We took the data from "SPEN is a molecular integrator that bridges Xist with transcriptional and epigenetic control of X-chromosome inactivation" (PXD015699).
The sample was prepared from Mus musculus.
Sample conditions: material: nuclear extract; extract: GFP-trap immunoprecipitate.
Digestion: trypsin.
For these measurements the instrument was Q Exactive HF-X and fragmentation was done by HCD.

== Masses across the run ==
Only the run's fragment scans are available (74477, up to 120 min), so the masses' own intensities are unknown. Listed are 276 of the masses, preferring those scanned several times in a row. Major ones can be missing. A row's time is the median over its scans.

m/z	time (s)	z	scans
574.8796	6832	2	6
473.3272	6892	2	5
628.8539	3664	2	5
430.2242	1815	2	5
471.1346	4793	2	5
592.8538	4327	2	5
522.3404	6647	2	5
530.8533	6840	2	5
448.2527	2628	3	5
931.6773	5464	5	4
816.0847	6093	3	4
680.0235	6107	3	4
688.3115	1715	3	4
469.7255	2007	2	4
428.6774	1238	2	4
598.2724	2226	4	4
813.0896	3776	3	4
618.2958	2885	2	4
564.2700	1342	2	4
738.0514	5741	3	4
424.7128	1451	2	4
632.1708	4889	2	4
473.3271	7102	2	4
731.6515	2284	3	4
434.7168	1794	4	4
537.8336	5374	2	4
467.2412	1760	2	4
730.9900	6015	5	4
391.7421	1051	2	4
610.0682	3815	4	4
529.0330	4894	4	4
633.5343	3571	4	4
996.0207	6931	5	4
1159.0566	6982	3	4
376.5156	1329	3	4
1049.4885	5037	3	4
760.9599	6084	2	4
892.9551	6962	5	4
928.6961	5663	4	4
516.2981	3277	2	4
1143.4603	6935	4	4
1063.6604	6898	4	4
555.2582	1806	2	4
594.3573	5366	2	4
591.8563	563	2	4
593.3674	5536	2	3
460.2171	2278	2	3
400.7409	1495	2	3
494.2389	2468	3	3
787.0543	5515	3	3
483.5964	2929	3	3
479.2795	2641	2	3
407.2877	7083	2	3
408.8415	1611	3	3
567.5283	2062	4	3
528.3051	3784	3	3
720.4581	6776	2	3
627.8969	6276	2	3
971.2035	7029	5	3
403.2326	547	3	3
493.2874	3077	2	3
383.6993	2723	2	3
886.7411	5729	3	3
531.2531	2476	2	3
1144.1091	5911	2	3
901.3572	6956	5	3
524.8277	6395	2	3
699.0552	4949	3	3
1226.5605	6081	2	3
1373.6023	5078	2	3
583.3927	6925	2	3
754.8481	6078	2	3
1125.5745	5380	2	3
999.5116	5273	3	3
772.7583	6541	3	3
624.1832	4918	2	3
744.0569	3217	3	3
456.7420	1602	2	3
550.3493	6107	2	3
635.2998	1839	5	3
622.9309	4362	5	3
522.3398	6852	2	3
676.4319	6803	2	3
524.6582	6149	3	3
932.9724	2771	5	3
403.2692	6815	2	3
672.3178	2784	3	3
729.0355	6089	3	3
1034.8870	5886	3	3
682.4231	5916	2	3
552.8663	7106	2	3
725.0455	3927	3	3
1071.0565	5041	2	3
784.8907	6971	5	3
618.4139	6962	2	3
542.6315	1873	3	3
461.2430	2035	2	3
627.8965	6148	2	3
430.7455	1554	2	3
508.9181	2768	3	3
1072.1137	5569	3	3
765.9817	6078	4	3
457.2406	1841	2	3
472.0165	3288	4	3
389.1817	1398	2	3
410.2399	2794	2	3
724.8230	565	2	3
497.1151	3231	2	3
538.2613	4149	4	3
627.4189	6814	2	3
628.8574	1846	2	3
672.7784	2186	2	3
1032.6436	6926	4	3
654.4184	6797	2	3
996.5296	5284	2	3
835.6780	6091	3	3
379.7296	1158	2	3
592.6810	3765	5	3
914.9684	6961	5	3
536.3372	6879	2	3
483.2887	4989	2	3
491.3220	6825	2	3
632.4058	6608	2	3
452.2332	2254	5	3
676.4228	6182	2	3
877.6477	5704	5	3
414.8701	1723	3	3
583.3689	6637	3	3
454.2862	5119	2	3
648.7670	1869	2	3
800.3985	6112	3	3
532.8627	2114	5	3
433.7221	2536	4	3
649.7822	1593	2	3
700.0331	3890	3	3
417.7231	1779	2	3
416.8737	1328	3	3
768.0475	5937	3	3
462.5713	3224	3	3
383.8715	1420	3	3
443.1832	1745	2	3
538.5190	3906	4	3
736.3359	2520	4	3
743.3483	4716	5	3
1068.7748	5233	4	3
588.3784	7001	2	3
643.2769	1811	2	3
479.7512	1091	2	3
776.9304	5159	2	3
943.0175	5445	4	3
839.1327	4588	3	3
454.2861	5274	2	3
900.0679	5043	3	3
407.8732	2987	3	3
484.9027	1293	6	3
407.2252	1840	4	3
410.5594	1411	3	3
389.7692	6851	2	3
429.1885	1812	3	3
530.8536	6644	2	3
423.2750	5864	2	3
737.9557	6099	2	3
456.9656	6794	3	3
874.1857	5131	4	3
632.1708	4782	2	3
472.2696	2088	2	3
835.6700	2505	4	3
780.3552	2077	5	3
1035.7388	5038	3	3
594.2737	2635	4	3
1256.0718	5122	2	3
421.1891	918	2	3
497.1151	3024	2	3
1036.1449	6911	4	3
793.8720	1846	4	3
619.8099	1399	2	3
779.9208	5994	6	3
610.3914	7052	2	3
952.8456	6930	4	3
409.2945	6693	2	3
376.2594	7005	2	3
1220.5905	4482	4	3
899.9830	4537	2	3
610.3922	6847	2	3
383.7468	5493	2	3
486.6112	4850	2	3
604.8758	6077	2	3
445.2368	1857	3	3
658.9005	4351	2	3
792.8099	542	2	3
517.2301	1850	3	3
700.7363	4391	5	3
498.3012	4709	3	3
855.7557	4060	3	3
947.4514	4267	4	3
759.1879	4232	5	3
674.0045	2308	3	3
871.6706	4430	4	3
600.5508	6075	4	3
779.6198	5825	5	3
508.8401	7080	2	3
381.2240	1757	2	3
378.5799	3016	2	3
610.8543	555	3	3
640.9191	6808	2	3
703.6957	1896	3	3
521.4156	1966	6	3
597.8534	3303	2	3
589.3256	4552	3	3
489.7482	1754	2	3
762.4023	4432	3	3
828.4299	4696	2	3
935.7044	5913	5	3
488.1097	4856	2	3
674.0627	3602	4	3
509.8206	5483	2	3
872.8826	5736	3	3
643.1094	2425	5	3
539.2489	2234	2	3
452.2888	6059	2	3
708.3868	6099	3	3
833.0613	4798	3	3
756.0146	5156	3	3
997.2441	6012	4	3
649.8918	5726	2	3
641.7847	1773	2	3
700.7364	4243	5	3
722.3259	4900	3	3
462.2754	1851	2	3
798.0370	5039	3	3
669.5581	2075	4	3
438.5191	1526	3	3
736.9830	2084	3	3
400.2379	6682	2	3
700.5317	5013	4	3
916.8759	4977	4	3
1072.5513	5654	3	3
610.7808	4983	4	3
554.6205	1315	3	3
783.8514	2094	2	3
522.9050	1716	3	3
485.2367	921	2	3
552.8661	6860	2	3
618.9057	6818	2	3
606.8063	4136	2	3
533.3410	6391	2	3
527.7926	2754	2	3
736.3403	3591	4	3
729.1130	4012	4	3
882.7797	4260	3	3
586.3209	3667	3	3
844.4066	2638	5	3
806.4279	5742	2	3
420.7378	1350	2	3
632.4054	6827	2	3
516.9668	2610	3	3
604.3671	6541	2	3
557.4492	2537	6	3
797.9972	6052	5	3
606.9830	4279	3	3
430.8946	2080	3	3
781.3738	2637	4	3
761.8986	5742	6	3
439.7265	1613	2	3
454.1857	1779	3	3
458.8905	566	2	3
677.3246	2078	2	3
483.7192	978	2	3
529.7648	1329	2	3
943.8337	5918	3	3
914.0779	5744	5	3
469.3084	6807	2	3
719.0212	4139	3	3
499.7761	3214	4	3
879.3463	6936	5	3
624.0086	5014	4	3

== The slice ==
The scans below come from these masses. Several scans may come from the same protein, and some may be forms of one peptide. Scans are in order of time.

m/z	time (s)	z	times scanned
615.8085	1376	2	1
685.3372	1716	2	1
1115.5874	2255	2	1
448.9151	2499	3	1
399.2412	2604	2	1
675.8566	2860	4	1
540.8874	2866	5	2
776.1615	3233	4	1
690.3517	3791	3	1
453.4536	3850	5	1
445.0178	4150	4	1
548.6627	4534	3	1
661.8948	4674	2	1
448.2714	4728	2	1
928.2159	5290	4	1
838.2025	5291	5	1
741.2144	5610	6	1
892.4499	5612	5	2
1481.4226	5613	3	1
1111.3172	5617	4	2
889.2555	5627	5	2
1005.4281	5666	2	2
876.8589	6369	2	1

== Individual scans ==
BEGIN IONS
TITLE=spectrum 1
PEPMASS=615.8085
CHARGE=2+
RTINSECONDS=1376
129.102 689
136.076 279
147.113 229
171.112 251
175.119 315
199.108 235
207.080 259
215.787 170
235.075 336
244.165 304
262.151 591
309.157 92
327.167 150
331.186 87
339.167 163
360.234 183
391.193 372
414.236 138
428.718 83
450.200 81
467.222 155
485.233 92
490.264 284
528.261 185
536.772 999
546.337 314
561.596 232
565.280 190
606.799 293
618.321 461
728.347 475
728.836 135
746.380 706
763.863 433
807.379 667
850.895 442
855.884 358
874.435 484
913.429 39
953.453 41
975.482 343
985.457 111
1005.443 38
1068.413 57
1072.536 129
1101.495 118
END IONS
Assigned peaks:
536.772  y9++
746.380  y6+
262.151  y2+
874.435  y7+
618.321  y5+
391.193  y3+
975.482  y8+
175.119  y1+
606.799  p-H2O++
490.264  y4+
171.112  internal PT-CO
199.108  internal PT
565.280  y10++
528.261  y9-NH3++
339.167  b4-H2O+
467.222  b5-H2O+
327.167  internal PTQ
1072.536  y9+
485.233  b5+
309.157  internal PTQ-H2O
428.718  y7-H2O++
Peptide call: TGPTQQQVESR (confidence 99%)
Source protein: MAPK regulated corepressor interacting protein 2 (Mcrip2, Q9CQB2)

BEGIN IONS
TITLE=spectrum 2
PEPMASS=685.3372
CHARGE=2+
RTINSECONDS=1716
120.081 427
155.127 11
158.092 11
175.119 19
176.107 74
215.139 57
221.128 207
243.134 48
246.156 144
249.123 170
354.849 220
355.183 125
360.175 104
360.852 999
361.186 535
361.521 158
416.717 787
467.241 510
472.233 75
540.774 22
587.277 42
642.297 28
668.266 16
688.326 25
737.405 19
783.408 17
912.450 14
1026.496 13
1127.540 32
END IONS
Assigned peaks:
215.139  a2+
243.134  b2+
1127.540  y10+
783.408  y7+
912.450  y8+
1026.496  y9+
155.127  y1+
Peptide call: IETNENNLESAK[Label:13C(6)15N(2)] (confidence 90%)
Source protein: Cytoskeleton-associated protein 4 (Ckap4, Q8BMK4)

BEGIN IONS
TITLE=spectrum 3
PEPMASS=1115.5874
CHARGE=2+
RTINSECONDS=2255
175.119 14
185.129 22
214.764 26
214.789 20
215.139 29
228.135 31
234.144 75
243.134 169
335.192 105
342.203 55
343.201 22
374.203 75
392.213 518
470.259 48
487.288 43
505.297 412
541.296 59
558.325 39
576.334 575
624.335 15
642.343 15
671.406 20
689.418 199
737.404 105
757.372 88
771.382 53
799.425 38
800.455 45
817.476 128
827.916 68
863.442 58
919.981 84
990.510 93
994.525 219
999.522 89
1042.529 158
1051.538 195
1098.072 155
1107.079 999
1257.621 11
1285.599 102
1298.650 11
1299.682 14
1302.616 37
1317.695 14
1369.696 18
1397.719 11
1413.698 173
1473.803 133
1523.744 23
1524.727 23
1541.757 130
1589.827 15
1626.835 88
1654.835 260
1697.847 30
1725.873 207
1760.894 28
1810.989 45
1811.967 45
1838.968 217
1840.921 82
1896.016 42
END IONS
Assigned peaks:
1107.079  p-NH3++
576.334  y6+
392.213  y4+
505.297  y5+
1654.835  b14+
994.525  y18++
1838.968  b16+
1725.873  b15+
689.418  y7+
1413.698  b12+
243.134  b2+
1473.803  y13+
1541.757  b13+
817.476  y8+
335.192  y3+
737.404  y13++
1285.599  b11+
990.510  b18-NH3++
757.372  b7+
1626.835  a14+
919.981  b16++
374.203  y4-H2O+
234.144  y2+
827.916  b14++
541.296  b5+
863.442  b15++
342.203  b3+
771.382  b13++
470.259  b4+
800.455  y8-NH3+
487.288  y5-H2O+
558.325  y6-H2O+
228.135  internal VQ
215.139  a2+
1760.894  y16+
1523.744  b13-H2O+
1524.727  b13-NH3+
185.129  internal IA
671.406  y7-H2O+
642.343  b6+
624.335  b6-H2O+
1317.695  y12+
1299.682  y12-H2O+
Peptide call: LEVQATDREENKQIALGTSK (confidence 99%)
Source protein: DNA topoisomerase 1 (Top1, Q04750)

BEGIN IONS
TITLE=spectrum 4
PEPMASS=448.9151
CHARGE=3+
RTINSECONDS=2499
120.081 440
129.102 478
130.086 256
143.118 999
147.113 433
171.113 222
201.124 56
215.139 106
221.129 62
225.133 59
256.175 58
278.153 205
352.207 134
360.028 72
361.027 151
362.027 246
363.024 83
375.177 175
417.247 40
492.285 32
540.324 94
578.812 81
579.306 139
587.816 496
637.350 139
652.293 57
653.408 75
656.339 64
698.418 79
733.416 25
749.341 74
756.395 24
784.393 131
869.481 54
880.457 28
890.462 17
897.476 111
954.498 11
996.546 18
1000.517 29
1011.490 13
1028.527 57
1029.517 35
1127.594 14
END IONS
Assigned peaks:
143.118  a2+
587.816  y9++
129.102  y1-H2O+
147.113  y1+
130.086  y1-NH3+
171.113  b2+
278.153  y2+
637.350  y10++
579.306  y9-NH3++
578.812  y9-H2O++
890.462  y7+
954.498  b8+
Peptide call: AVQRLEEQLMK (confidence 99%)
Source protein: DNA topoisomerase 1 (Top1, Q04750)

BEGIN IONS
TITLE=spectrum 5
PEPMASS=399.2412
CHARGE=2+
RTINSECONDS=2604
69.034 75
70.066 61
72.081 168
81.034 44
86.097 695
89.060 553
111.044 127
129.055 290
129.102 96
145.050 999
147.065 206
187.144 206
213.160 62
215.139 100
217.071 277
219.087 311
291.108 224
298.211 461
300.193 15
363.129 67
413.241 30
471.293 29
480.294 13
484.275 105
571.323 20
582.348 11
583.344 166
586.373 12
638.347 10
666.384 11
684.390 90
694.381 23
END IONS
Assigned peaks:
86.097  L/I immonium
298.211  y2+
187.144  a2+
583.344  y5+
215.139  b2+
70.066  P immonium
413.241  b4+
Peptide call: TLTPSLR[Label:13C(6)15N(4)] (confidence 75%) or LTTPSLR[Label:13C(6)15N(4)] (confidence 10%) or none of these (confidence 15%)
Source protein: Zinc finger CCCH domain-containing protein 13 (Zc3h13, E9Q784), if the peptide is right

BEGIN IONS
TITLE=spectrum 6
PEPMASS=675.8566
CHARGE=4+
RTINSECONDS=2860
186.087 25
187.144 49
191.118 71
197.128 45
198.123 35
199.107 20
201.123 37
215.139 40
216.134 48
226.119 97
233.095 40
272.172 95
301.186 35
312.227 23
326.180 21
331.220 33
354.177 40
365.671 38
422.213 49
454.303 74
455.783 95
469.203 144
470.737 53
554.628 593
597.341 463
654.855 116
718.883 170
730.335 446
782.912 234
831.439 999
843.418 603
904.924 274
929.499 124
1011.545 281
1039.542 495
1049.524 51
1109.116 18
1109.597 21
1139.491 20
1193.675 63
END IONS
Assigned peaks:
831.439  y17++
843.418  b7+
554.628  y17+++
1039.542  b9+
597.341  y11++
730.335  b6+
1011.545  a9+
782.912  y16++
718.883  y14++
469.203  internal PGAGAD
929.499  y19++
654.855  y12++
226.119  internal PGA
455.783  y8++
272.172  y2+
1193.675  y11+
470.737  b8++
422.213  b7++
216.134  internal SK
197.128  internal PV
354.177  internal PGAGA
215.139  y5+++
365.671  b6++
201.123  internal LS
198.123  internal SK-H2O
186.087  internal GAG
Peptide call: RESEVELPVPGAGADGPEPGLSKRPR (confidence 90%)
Source protein: RNA binding protein fox-1 homolog 2 (Rbfox2, Q8BP71)

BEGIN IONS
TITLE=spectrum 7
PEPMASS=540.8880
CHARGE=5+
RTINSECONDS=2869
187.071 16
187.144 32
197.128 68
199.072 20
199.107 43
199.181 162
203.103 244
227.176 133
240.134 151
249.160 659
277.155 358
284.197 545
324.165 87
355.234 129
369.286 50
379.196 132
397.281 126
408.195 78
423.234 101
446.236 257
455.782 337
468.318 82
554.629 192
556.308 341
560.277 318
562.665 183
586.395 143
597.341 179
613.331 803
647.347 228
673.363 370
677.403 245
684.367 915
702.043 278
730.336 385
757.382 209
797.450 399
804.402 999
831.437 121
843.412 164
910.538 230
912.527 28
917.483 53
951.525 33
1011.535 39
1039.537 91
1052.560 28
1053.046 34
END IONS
The same neutral mass as scan 6, in a different charge state and at about the same time. Shared peaks include that scan's b6+, b7+, b9+, y8++, y11++, y17++ and y17+++.
Assigned peaks:
730.336  b6+
455.782  y8++
554.629  y17+++
597.341  y11++
843.412  b7+
831.437  y17++
1039.537  b9+
Peptide call: RESEVELPVPGAGADGPEPGLSKRPR (confidence 60%) or none of these (confidence 40%)
Source protein: RNA binding protein fox-1 homolog 2 (Rbfox2, Q8BP71), if the peptide is right
Looks chimeric with: YIMLNPSSR, 2+, precursor 540.78. Ions: b2+ 277.155, b3+ 408.195, y4+ 446.236, y5+ 560.277, y6+ 673.363, y7+ 804.402, y8+ 917.483

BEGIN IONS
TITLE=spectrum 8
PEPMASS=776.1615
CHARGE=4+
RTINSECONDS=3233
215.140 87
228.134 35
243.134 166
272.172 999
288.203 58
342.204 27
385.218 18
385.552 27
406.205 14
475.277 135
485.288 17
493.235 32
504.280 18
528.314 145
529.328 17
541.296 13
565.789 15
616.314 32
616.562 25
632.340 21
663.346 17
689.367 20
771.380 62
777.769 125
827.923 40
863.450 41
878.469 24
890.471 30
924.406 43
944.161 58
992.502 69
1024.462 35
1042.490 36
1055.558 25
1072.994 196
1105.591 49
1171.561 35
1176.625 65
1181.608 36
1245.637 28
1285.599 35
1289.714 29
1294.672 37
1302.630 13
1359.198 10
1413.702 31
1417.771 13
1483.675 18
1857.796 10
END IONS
Compared with scan 3, this peptide measures about 871.46 Da heavier. The peaks in common include that scan's b2+, b3+, b5+, b11+, b12+, b13++, b14++ and b15++. Shifted by that mass: scan 3's y2+ to 1105.591 (y9+ here).
Assigned peaks:
272.172  y2+
243.134  b2+
215.140  a2+
771.380  b13++
944.161  b25+++
1105.591  y9+
863.450  b15++
827.923  b14++
1285.599  b11+
1171.561  b10+
228.134  internal VQ
1413.702  b12+
890.471  y7+
342.204  b3+
632.340  y11++
504.280  internal LNYL
663.346  y5+
541.296  b5+
Peptide call: LEVQATDREENKQIALGTSKLNYLDPR (confidence 99%)
Source protein: DNA topoisomerase 1 (Top1, Q04750)

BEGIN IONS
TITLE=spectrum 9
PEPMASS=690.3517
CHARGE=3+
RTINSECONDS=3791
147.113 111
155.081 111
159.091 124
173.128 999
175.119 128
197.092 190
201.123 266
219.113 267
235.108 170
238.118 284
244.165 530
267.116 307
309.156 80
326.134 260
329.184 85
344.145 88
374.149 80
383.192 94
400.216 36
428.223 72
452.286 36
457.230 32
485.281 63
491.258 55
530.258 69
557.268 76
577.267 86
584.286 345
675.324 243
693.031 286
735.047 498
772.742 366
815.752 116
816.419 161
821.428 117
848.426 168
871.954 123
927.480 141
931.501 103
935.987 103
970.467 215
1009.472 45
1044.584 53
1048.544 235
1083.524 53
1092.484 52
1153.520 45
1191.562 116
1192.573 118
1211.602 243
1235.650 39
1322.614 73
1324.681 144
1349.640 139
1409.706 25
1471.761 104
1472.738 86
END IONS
Assigned peaks: -
Peptide call: no peptide assigned
Some peaks fit a peptide that may have been co-isolated: TVQTAVFLYSLYKEGHSK, 3+, precursor 691.03. Ions: y1+ 147.113, b2+ 201.123, b3+ 329.184, y4+ 428.223, y5+ 557.268, y7+ 848.426, y9+ 1048.544, y10+ 1211.602, y11+ 1324.681, y12+ 1471.761

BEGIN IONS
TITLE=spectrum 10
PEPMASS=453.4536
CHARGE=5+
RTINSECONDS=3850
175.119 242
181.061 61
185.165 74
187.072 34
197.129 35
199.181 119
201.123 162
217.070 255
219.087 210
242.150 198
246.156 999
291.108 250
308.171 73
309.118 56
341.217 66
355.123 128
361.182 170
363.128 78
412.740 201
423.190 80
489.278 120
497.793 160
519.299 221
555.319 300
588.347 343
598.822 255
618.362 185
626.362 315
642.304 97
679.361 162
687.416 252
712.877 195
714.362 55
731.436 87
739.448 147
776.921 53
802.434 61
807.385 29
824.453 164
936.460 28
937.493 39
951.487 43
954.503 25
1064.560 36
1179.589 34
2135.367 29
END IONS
Assigned peaks:
246.156  y2+
588.347  y5+
598.822  y11++
687.416  y6+
175.119  y1+
412.740  y7++
242.150  b2+
712.877  y13++
361.182  y3+
201.123  internal LS
497.793  y9++
489.278  y4+
308.171  internal GIH
776.921  y14++
937.493  b8-NH3+
187.072  internal DA
Peptide call: LQNEILKDLSDGIHVVKDAR (confidence 99%)
Source protein: Cytoskeleton-associated protein 4 (Ckap4, Q8BMK4)

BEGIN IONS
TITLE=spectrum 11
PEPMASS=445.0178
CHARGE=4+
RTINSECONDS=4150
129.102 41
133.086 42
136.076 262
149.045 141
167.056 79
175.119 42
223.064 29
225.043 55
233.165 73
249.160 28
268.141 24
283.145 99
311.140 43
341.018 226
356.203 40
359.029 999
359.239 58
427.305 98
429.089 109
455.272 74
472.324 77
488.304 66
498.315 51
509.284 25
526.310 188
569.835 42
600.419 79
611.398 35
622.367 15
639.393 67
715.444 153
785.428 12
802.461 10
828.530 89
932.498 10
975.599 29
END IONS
Assigned peaks:
136.076  Y immonium
526.310  b5+
715.444  y6+
828.530  y7+
600.419  y5+
472.324  y4+
455.272  b4+
639.393  b6+
488.304  y8++
359.239  y3+
498.315  a5+
569.835  y9++
175.119  y1+
356.203  b3+
611.398  a6+
975.599  y8+
509.284  b5-NH3+
268.141  b2-NH3+
622.367  b6-NH3+
785.428  b7-NH3+
802.461  b7+
932.498  b8-NH3+
Peptide call: QRAVALYFIDKLALR (confidence 99%)
Source protein: DNA topoisomerase 1 (Top1, Q04750)

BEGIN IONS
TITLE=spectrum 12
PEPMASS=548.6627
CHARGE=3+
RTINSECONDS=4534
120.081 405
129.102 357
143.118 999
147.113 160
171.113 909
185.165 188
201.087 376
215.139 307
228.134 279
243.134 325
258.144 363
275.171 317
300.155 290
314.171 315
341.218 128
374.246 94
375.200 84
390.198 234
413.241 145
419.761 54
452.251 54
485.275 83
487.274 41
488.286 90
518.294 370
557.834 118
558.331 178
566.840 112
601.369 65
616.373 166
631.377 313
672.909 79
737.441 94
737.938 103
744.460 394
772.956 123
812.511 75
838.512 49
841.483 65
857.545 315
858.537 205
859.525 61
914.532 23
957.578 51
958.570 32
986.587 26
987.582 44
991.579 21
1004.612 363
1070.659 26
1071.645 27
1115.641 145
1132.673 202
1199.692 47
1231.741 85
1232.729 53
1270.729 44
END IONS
Assigned peaks:
143.118  a2+
171.113  b2+
120.081  F immonium
744.460  y6+
201.087  internal AE
518.294  y4+
258.144  y2-NH3+
1004.612  y8+
129.102  y1-H2O+
243.134  internal EL
275.171  y2+
314.171  internal AEL
857.545  y7+
631.377  y5+
215.139  internal EL-CO
300.155  b3+
228.134  internal VQ
390.198  y3+
1132.673  y9+
558.331  y9-NH3++
616.373  y10++
147.113  y1+
1115.641  y9-NH3+
413.241  b4+
341.218  internal LVQ
772.956  y13++
557.834  y9-H2O++
566.840  y9++
737.938  y12++ isotope
374.246  internal FLL
737.441  y12++
488.286  internal LVQF
1231.741  y10+
375.200  internal VQF
485.275  internal IKDQ
987.582  y8-NH3+
Peptide call: VAELVQFLLIKDQK (confidence 99%)
Source protein: Non-structural maintenance of chromosomes element 3 homolog (Nsmce3, Q9CPR8)

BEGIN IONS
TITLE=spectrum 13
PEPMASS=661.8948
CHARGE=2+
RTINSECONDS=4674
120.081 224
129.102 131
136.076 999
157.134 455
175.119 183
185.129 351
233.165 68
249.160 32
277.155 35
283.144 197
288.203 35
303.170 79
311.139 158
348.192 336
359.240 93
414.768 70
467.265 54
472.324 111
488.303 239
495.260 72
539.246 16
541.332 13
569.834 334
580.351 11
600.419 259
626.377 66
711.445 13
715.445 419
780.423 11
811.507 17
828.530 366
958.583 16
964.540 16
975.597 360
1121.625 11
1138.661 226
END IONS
Relative to scan 11, the neutral mass is about 454.27 Da lighter. Recurring here: scan 11's y3+, y4+, y5+, y6+, y7+, y8+, y8++ and y9++. Moved by the same mass: that scan's b6+ to 185.129 (b2+ here), b7+ to 348.192 (b3+ here).
Assigned peaks:
136.076  Y immonium
157.134  a2+
715.445  y6+
828.530  y7+
975.597  y8+
185.129  b2+
348.192  b3+
569.834  y9++
600.419  y5+
488.303  y8++
1138.661  y9+
120.081  F immonium
283.144  internal YF-CO
175.119  y1+
311.139  internal YF
472.324  y4+
359.240  y3+
495.260  b4+
414.768  y7++
626.377  y10++
467.265  a4+
277.155  internal LY
288.203  y2+
249.160  internal LY-CO
811.507  y7-NH3+
539.246  internal YFID
1121.625  y9-NH3+
Peptide call: ALYFIDKLALR (confidence 99%)
Source protein: DNA topoisomerase 1 (Top1, Q04750) (or a close relative)

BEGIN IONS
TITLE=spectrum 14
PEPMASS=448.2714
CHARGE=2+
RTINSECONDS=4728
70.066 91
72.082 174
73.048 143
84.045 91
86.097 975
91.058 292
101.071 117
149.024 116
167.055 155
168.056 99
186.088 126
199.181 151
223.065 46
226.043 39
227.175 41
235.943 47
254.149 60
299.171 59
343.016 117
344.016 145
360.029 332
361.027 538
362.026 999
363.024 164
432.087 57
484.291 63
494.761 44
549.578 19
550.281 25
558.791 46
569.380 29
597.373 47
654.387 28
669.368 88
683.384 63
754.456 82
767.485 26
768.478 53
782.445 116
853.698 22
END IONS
Assigned peaks: -
Peptide call: unknown

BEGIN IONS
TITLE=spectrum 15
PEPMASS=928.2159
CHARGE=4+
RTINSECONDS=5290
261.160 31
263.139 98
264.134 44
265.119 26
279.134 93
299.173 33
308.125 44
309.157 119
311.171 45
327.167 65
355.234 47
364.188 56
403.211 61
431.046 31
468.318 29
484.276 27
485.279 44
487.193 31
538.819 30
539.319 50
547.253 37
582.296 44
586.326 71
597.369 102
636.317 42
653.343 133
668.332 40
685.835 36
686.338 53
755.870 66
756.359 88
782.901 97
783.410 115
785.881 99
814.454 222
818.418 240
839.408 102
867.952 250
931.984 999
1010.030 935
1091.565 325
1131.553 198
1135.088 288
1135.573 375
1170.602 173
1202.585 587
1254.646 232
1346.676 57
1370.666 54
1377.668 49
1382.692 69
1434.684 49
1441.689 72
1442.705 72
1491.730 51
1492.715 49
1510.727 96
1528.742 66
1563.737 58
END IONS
Assigned peaks:
931.984  y17++
1010.030  y19++
1202.585  b11+
1091.565  y20++
1135.088  y21++
867.952  y15++
818.418  y14++
1254.646  y24++
1131.553  b10+
1170.602  y22++
653.343  y5+
263.139  b2+
782.901  y13++
1510.727  b15-H2O+
279.134  y2+
755.870  b15-H2O++
1528.742  b15+
327.167  internal PAAS
364.188  b3+
1370.666  b13+
686.338  b13++ isotope
311.171  internal APAA
308.125  internal SYG
636.317  y5-NH3+
547.253  internal PAASYG
685.835  b13++
299.173  internal GAVA
265.119  internal YT
Peptide call: VYTADPYHALAPAASYGVGAVASLYR[Dimethyl]GGYSRFAPY (confidence 30%) or none of these (confidence 70%)
Source protein: RNA binding protein fox-1 homolog 2 (Rbfox2, Q8BP71), if the peptide is right

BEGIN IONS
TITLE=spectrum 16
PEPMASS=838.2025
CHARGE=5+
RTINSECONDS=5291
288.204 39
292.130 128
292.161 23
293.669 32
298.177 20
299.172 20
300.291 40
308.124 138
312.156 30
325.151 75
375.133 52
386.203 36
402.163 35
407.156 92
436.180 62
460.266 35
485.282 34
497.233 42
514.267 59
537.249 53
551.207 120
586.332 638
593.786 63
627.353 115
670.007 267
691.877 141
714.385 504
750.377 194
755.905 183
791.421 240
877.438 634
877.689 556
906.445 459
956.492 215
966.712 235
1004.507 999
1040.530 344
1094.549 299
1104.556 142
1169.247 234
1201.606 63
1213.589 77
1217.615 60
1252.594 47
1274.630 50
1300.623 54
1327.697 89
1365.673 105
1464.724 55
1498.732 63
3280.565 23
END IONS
Assigned peaks:
1004.507  y17++
906.445  y15++
670.007  y17+++
791.421  y13++
1169.247  y29+++
755.905  y12++
691.877  y11++
308.124  b3+
551.207  b5+
627.353  y10++
407.156  internal YQD
436.180  b4+
514.267  y8++
375.133  internal QDM
312.156  internal PVD
Peptide call: SGYQDMPEYENFRHLLQAPVDDAQEILHSRFPMPR (confidence 90%)
Source protein: Protein transport protein Sec23A (Sec23a, Q01405)

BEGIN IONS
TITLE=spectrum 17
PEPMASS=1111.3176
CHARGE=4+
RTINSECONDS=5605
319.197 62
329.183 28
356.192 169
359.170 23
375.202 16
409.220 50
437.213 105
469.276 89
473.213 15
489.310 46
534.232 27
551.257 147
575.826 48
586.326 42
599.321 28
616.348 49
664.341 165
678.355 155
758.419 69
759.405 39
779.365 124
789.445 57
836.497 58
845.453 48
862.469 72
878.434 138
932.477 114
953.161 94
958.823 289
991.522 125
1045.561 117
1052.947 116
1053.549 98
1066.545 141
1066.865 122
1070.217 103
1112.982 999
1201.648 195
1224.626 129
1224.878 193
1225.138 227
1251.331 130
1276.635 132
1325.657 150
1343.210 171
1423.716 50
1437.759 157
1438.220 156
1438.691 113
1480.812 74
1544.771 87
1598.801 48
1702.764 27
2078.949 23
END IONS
Assigned peaks:
356.192  b3+
678.355  y12++
1325.657  b11-H2O+
991.522  y18++
469.276  b4+
862.469  y8+
319.197  y3+
616.348  b5+
1598.801  y28++
845.453  y8-NH3+
489.310  y5+
599.321  b5-NH3+
1702.764  b14+
375.202  y7++
Peptide call: NLQLFMENKQPEDDLFDRLNTGILNKHLQDLMEGLTAK (confidence 90%)
Source protein: DNA topoisomerase 1 (Top1, Q04750)

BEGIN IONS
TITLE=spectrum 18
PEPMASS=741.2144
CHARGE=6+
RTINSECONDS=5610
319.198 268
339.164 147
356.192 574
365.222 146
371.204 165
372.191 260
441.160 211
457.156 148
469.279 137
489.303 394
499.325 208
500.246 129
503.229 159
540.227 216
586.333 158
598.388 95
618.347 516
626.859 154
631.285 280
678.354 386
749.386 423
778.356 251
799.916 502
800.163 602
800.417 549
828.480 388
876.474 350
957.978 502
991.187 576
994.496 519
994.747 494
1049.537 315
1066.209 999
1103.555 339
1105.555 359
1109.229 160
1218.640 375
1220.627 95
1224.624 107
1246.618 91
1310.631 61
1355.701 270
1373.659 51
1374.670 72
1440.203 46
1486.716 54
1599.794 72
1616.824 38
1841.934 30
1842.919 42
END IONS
The same neutral mass as scan 17, in a different charge state and at about the same time. The peaks in common include scan 17's b3+, b4+, y3+, y5+ and y12++.
Assigned peaks:
1066.209  y28+++
356.192  b3+
618.347  y6+
749.386  y7+
489.303  y5+
678.354  y12++
1218.640  y11+
1105.555  y10+
876.474  y23+++
1355.701  y12+
319.198  y3+
371.204  internal NKQ
503.229  internal MENK
457.156  internal PEDD
339.164  b3-NH3+
469.279  b4+
500.246  internal ENKQ
1246.618  b10+
Peptide call: NLQLFMENKQPEDDLFDRLNTGILNKHLQDLMEGLTAK (confidence 90%)
Source protein: DNA topoisomerase 1 (Top1, Q04750)

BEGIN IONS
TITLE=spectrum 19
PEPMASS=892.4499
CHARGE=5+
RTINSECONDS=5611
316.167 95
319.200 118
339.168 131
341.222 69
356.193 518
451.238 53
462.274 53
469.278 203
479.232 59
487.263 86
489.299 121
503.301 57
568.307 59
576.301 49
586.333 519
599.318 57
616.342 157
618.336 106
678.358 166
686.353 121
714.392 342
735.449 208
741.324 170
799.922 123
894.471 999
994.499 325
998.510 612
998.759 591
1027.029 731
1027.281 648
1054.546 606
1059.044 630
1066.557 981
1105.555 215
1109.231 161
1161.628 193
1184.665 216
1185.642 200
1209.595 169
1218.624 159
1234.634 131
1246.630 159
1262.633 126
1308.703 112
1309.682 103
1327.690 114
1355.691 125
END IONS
Compared with scan 18, this peptide measures about 15.97 Da heavier. Shared peaks include that scan's b4+, y3+, y5+, y6+, y10+, y11+, y12+ and y12++.
Assigned peaks:
356.193  b3+
1105.555  y10+
469.278  b4+
678.358  y12++
1218.624  y11+
616.342  b5+
339.168  b3-NH3+
1262.633  b10+
1355.691  y12+
489.299  y5+
319.200  y3+
618.336  y6+
599.318  b5-NH3+
Peptide call: NLQLFM[Oxidation]ENKQPEDDLFDRLNTGILNKHLQDLMEGLTAK (confidence 60%) or NLQLFMENKQPEDDLFDRLNTGILNKHLQDLM[Oxidation]EGLTAK (confidence 30%)
Source protein: DNA topoisomerase 1 (Top1, Q04750)

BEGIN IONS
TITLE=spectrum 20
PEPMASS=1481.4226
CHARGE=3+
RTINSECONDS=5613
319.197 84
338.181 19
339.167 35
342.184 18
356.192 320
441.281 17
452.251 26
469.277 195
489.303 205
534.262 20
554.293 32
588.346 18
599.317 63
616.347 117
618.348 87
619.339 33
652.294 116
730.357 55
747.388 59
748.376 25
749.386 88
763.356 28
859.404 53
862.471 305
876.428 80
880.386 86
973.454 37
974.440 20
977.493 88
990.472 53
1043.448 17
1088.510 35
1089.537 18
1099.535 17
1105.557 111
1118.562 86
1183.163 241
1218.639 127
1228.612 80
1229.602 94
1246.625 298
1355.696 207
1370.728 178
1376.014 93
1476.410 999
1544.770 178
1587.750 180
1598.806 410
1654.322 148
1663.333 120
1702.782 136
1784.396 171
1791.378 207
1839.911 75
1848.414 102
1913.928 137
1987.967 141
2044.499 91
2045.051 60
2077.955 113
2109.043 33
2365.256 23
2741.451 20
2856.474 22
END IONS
The same neutral mass as scan 18, at another charge and at about the same time. Recurring here: scan 18's b10+, y3+, y5+, y6+, y7+, y10+, y11+ and y12+.
Assigned peaks:
1598.806  y28++
356.192  b3+
862.471  y8+
1246.625  b10+
1183.163  y21++
1355.696  y12+
489.303  y5+
469.277  b4+
1587.750  b13+
1370.728  y24++
1654.322  y29-NH3++
1702.782  b14+
1218.639  y11+
616.347  b5+
2077.955  b17+
1105.557  y10+
1229.602  b10-NH3+
977.493  y9+
749.386  y7+
618.348  y6+
1118.562  b9+
319.197  y3+
1228.612  b10-H2O+
876.428  b7+
1839.911  y32-NH3++
599.317  b5-NH3+
747.388  b6+
730.357  b6-NH3+
859.404  b7-NH3+
990.472  b8+
973.454  b8-NH3+
339.167  b3-NH3+
452.251  b4-NH3+
338.181  b3-H2O+
588.346  a5+
441.281  a4+
Peptide call: NLQLFMENKQPEDDLFDRLNTGILNKHLQDLMEGLTAK (confidence 99%)
Source protein: DNA topoisomerase 1 (Top1, Q04750)

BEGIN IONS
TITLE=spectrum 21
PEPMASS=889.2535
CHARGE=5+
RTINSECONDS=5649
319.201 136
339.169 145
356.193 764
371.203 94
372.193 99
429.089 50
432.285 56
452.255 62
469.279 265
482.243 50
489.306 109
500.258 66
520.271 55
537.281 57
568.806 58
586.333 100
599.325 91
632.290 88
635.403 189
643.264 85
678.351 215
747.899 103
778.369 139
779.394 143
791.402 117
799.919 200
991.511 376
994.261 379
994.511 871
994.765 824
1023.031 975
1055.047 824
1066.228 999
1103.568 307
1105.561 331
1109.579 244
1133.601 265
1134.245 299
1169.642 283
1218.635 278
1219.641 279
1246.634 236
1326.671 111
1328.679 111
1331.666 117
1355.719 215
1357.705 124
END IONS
The same neutral mass as scan 17, at another charge. Shared peaks include that scan's b3+, b4+, y3+, y5+ and y12++.
Assigned peaks:
1066.228  y28+++
356.193  b3+
1105.561  y10+
1219.641  y11+ isotope
1218.635  y11+
469.279  b4+
1246.634  b10+
678.351  y12++
1355.719  y12+
339.169  b3-NH3+
319.201  y3+
1326.671  b11-NH3+
489.306  y5+
371.203  internal NKQ
599.325  b5-NH3+
452.255  b4-NH3+
432.285  y4+
Peptide call: NLQLFMENKQPEDDLFDRLNTGILNKHLQDLMEGLTAK (confidence 60%) or none of these (confidence 40%)
Source protein: DNA topoisomerase 1 (Top1, Q04750), if the peptide is right

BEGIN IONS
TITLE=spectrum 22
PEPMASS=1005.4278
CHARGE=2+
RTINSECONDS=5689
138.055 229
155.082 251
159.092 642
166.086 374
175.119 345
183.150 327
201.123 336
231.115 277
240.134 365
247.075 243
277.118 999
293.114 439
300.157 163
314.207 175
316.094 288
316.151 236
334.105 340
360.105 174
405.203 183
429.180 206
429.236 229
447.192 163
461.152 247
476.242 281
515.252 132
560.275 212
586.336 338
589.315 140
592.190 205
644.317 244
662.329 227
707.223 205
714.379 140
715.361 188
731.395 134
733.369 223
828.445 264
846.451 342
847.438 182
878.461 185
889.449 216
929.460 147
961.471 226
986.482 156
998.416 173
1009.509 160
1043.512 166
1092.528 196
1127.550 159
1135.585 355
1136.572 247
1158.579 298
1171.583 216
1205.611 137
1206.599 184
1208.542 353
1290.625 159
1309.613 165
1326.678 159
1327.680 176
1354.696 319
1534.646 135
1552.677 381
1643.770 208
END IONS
Assigned peaks:
277.118  y2-H2O+
159.092  W immonium
1552.677  b13+
166.086  y1+
240.134  b2-H2O+
846.451  b7+
476.242  b4+
828.445  b7-H2O+
461.152  internal TDED
644.317  b5-H2O+
662.329  b5+
961.471  b8+
733.369  b6+
1092.528  b9+
715.361  b6-H2O+
360.105  internal DED
300.157  internal AID
1534.646  b13-H2O+
Peptide call: EKFAWAIDMTDEDYEF (confidence 99%)
Source protein: DNA topoisomerase 1 (Top1, Q04750)

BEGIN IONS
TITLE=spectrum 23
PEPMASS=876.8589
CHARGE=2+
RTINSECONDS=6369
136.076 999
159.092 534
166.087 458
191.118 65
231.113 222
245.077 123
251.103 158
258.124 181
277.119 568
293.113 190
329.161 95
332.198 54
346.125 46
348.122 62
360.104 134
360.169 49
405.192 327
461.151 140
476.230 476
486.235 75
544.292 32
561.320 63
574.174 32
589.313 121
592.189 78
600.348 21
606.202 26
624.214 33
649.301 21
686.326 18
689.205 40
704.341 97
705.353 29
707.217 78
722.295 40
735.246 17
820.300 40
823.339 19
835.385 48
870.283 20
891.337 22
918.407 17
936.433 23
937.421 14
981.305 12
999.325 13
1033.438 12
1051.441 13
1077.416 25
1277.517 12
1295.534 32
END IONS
Against scan 22, this peptide measures about 257.14 Da lighter. Shared peaks include that scan's y1+. Moved by the same mass: that scan's b5+ to 405.192 (b3+ here), b6+ to 476.230 (b4+ here), b7+ to 589.313 (b5+ here), b8+ to 704.341 (b6+ here), b9+ to 835.385 (b7+ here).
Assigned peaks:
136.076  Y immonium
277.119  y2-H2O+
159.092  W immonium
476.230  b4+
166.087  y1+
405.192  b3+
293.113  internal YE
258.124  internal AW
461.151  internal TDED
360.104  internal DED
245.077  internal DE
589.313  b5+
704.341  b6+
329.161  internal AWA
486.235  internal WAID
191.118  a2+
561.320  a5+
348.122  internal DMT
835.385  b7+
346.125  internal TDE
1295.534  b11+
936.433  b8+
686.326  b6-H2O+
1277.517  b11-H2O+
1033.438  b9-H2O+
Peptide call: FAWAIDMTDEDYEF (confidence 99%)
Source protein: DNA topoisomerase 1 (Top1, Q04750)

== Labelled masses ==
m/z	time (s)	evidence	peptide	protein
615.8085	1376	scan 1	TGPTQQQVESR	Mcrip2
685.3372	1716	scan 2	IETNENNLESAK[Label:13C(6)15N(2)]	Ckap4
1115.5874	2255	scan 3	LEVQATDREENKQIALGTSK	Top1
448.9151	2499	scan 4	AVQRLEEQLMK	Top1
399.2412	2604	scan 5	TLTPSLR[Label:13C(6)15N(4)] (uncertain)	Zc3h13, if the peptide is right
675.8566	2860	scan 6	RESEVELPVPGAGADGPEPGLSKRPR	Rbfox2
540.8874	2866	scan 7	RESEVELPVPGAGADGPEPGLSKRPR (uncertain)	Rbfox2, if the peptide is right
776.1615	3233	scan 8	LEVQATDREENKQIALGTSKLNYLDPR	Top1
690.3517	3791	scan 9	unknown	-
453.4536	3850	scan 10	LQNEILKDLSDGIHVVKDAR	Ckap4
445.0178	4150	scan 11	QRAVALYFIDKLALR	Top1
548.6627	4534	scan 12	VAELVQFLLIKDQK	Nsmce3
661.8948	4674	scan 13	ALYFIDKLALR	Top1 (or a close relative)
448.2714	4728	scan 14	unknown	-
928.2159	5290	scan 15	VYTADPYHALAPAASYGVGAVASLYR[Dimethyl]GGYSRFAPY (only a guess)	Rbfox2, if the peptide is right
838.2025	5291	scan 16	SGYQDMPEYENFRHLLQAPVDDAQEILHSRFPMPR	Sec23a
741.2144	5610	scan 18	NLQLFMENKQPEDDLFDRLNTGILNKHLQDLMEGLTAK	Top1
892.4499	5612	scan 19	NLQLFM[Oxidation]ENKQPEDDLFDRLNTGILNKHLQDLMEGLTAK (site uncertain)	Top1
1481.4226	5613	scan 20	NLQLFMENKQPEDDLFDRLNTGILNKHLQDLMEGLTAK	Top1
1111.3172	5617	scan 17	NLQLFMENKQPEDDLFDRLNTGILNKHLQDLMEGLTAK	Top1
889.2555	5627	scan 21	NLQLFMENKQPEDDLFDRLNTGILNKHLQDLMEGLTAK (uncertain)	Top1, if the peptide is right
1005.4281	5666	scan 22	EKFAWAIDMTDEDYEF	Top1
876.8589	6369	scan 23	FAWAIDMTDEDYEF	Top1

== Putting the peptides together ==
- Scans 2 and 10: 2 peptides of Cytoskeleton-associated protein 4 (Ckap4, Q8BMK4). These scans cover residues 186-205 and 540-551 of its 575 residues.
- Scans 3, 4, 8, 11, 13, 17, 18, 19, 20, 22 and 23: 8 peptides of DNA topoisomerase 1 (Top1, Q04750). These scans cover residues 476-490, 552-589, 692-729 and 752-767 of its 767 residues. 1 of the peptides could also come from a close relative. Scan 21 may belong here too.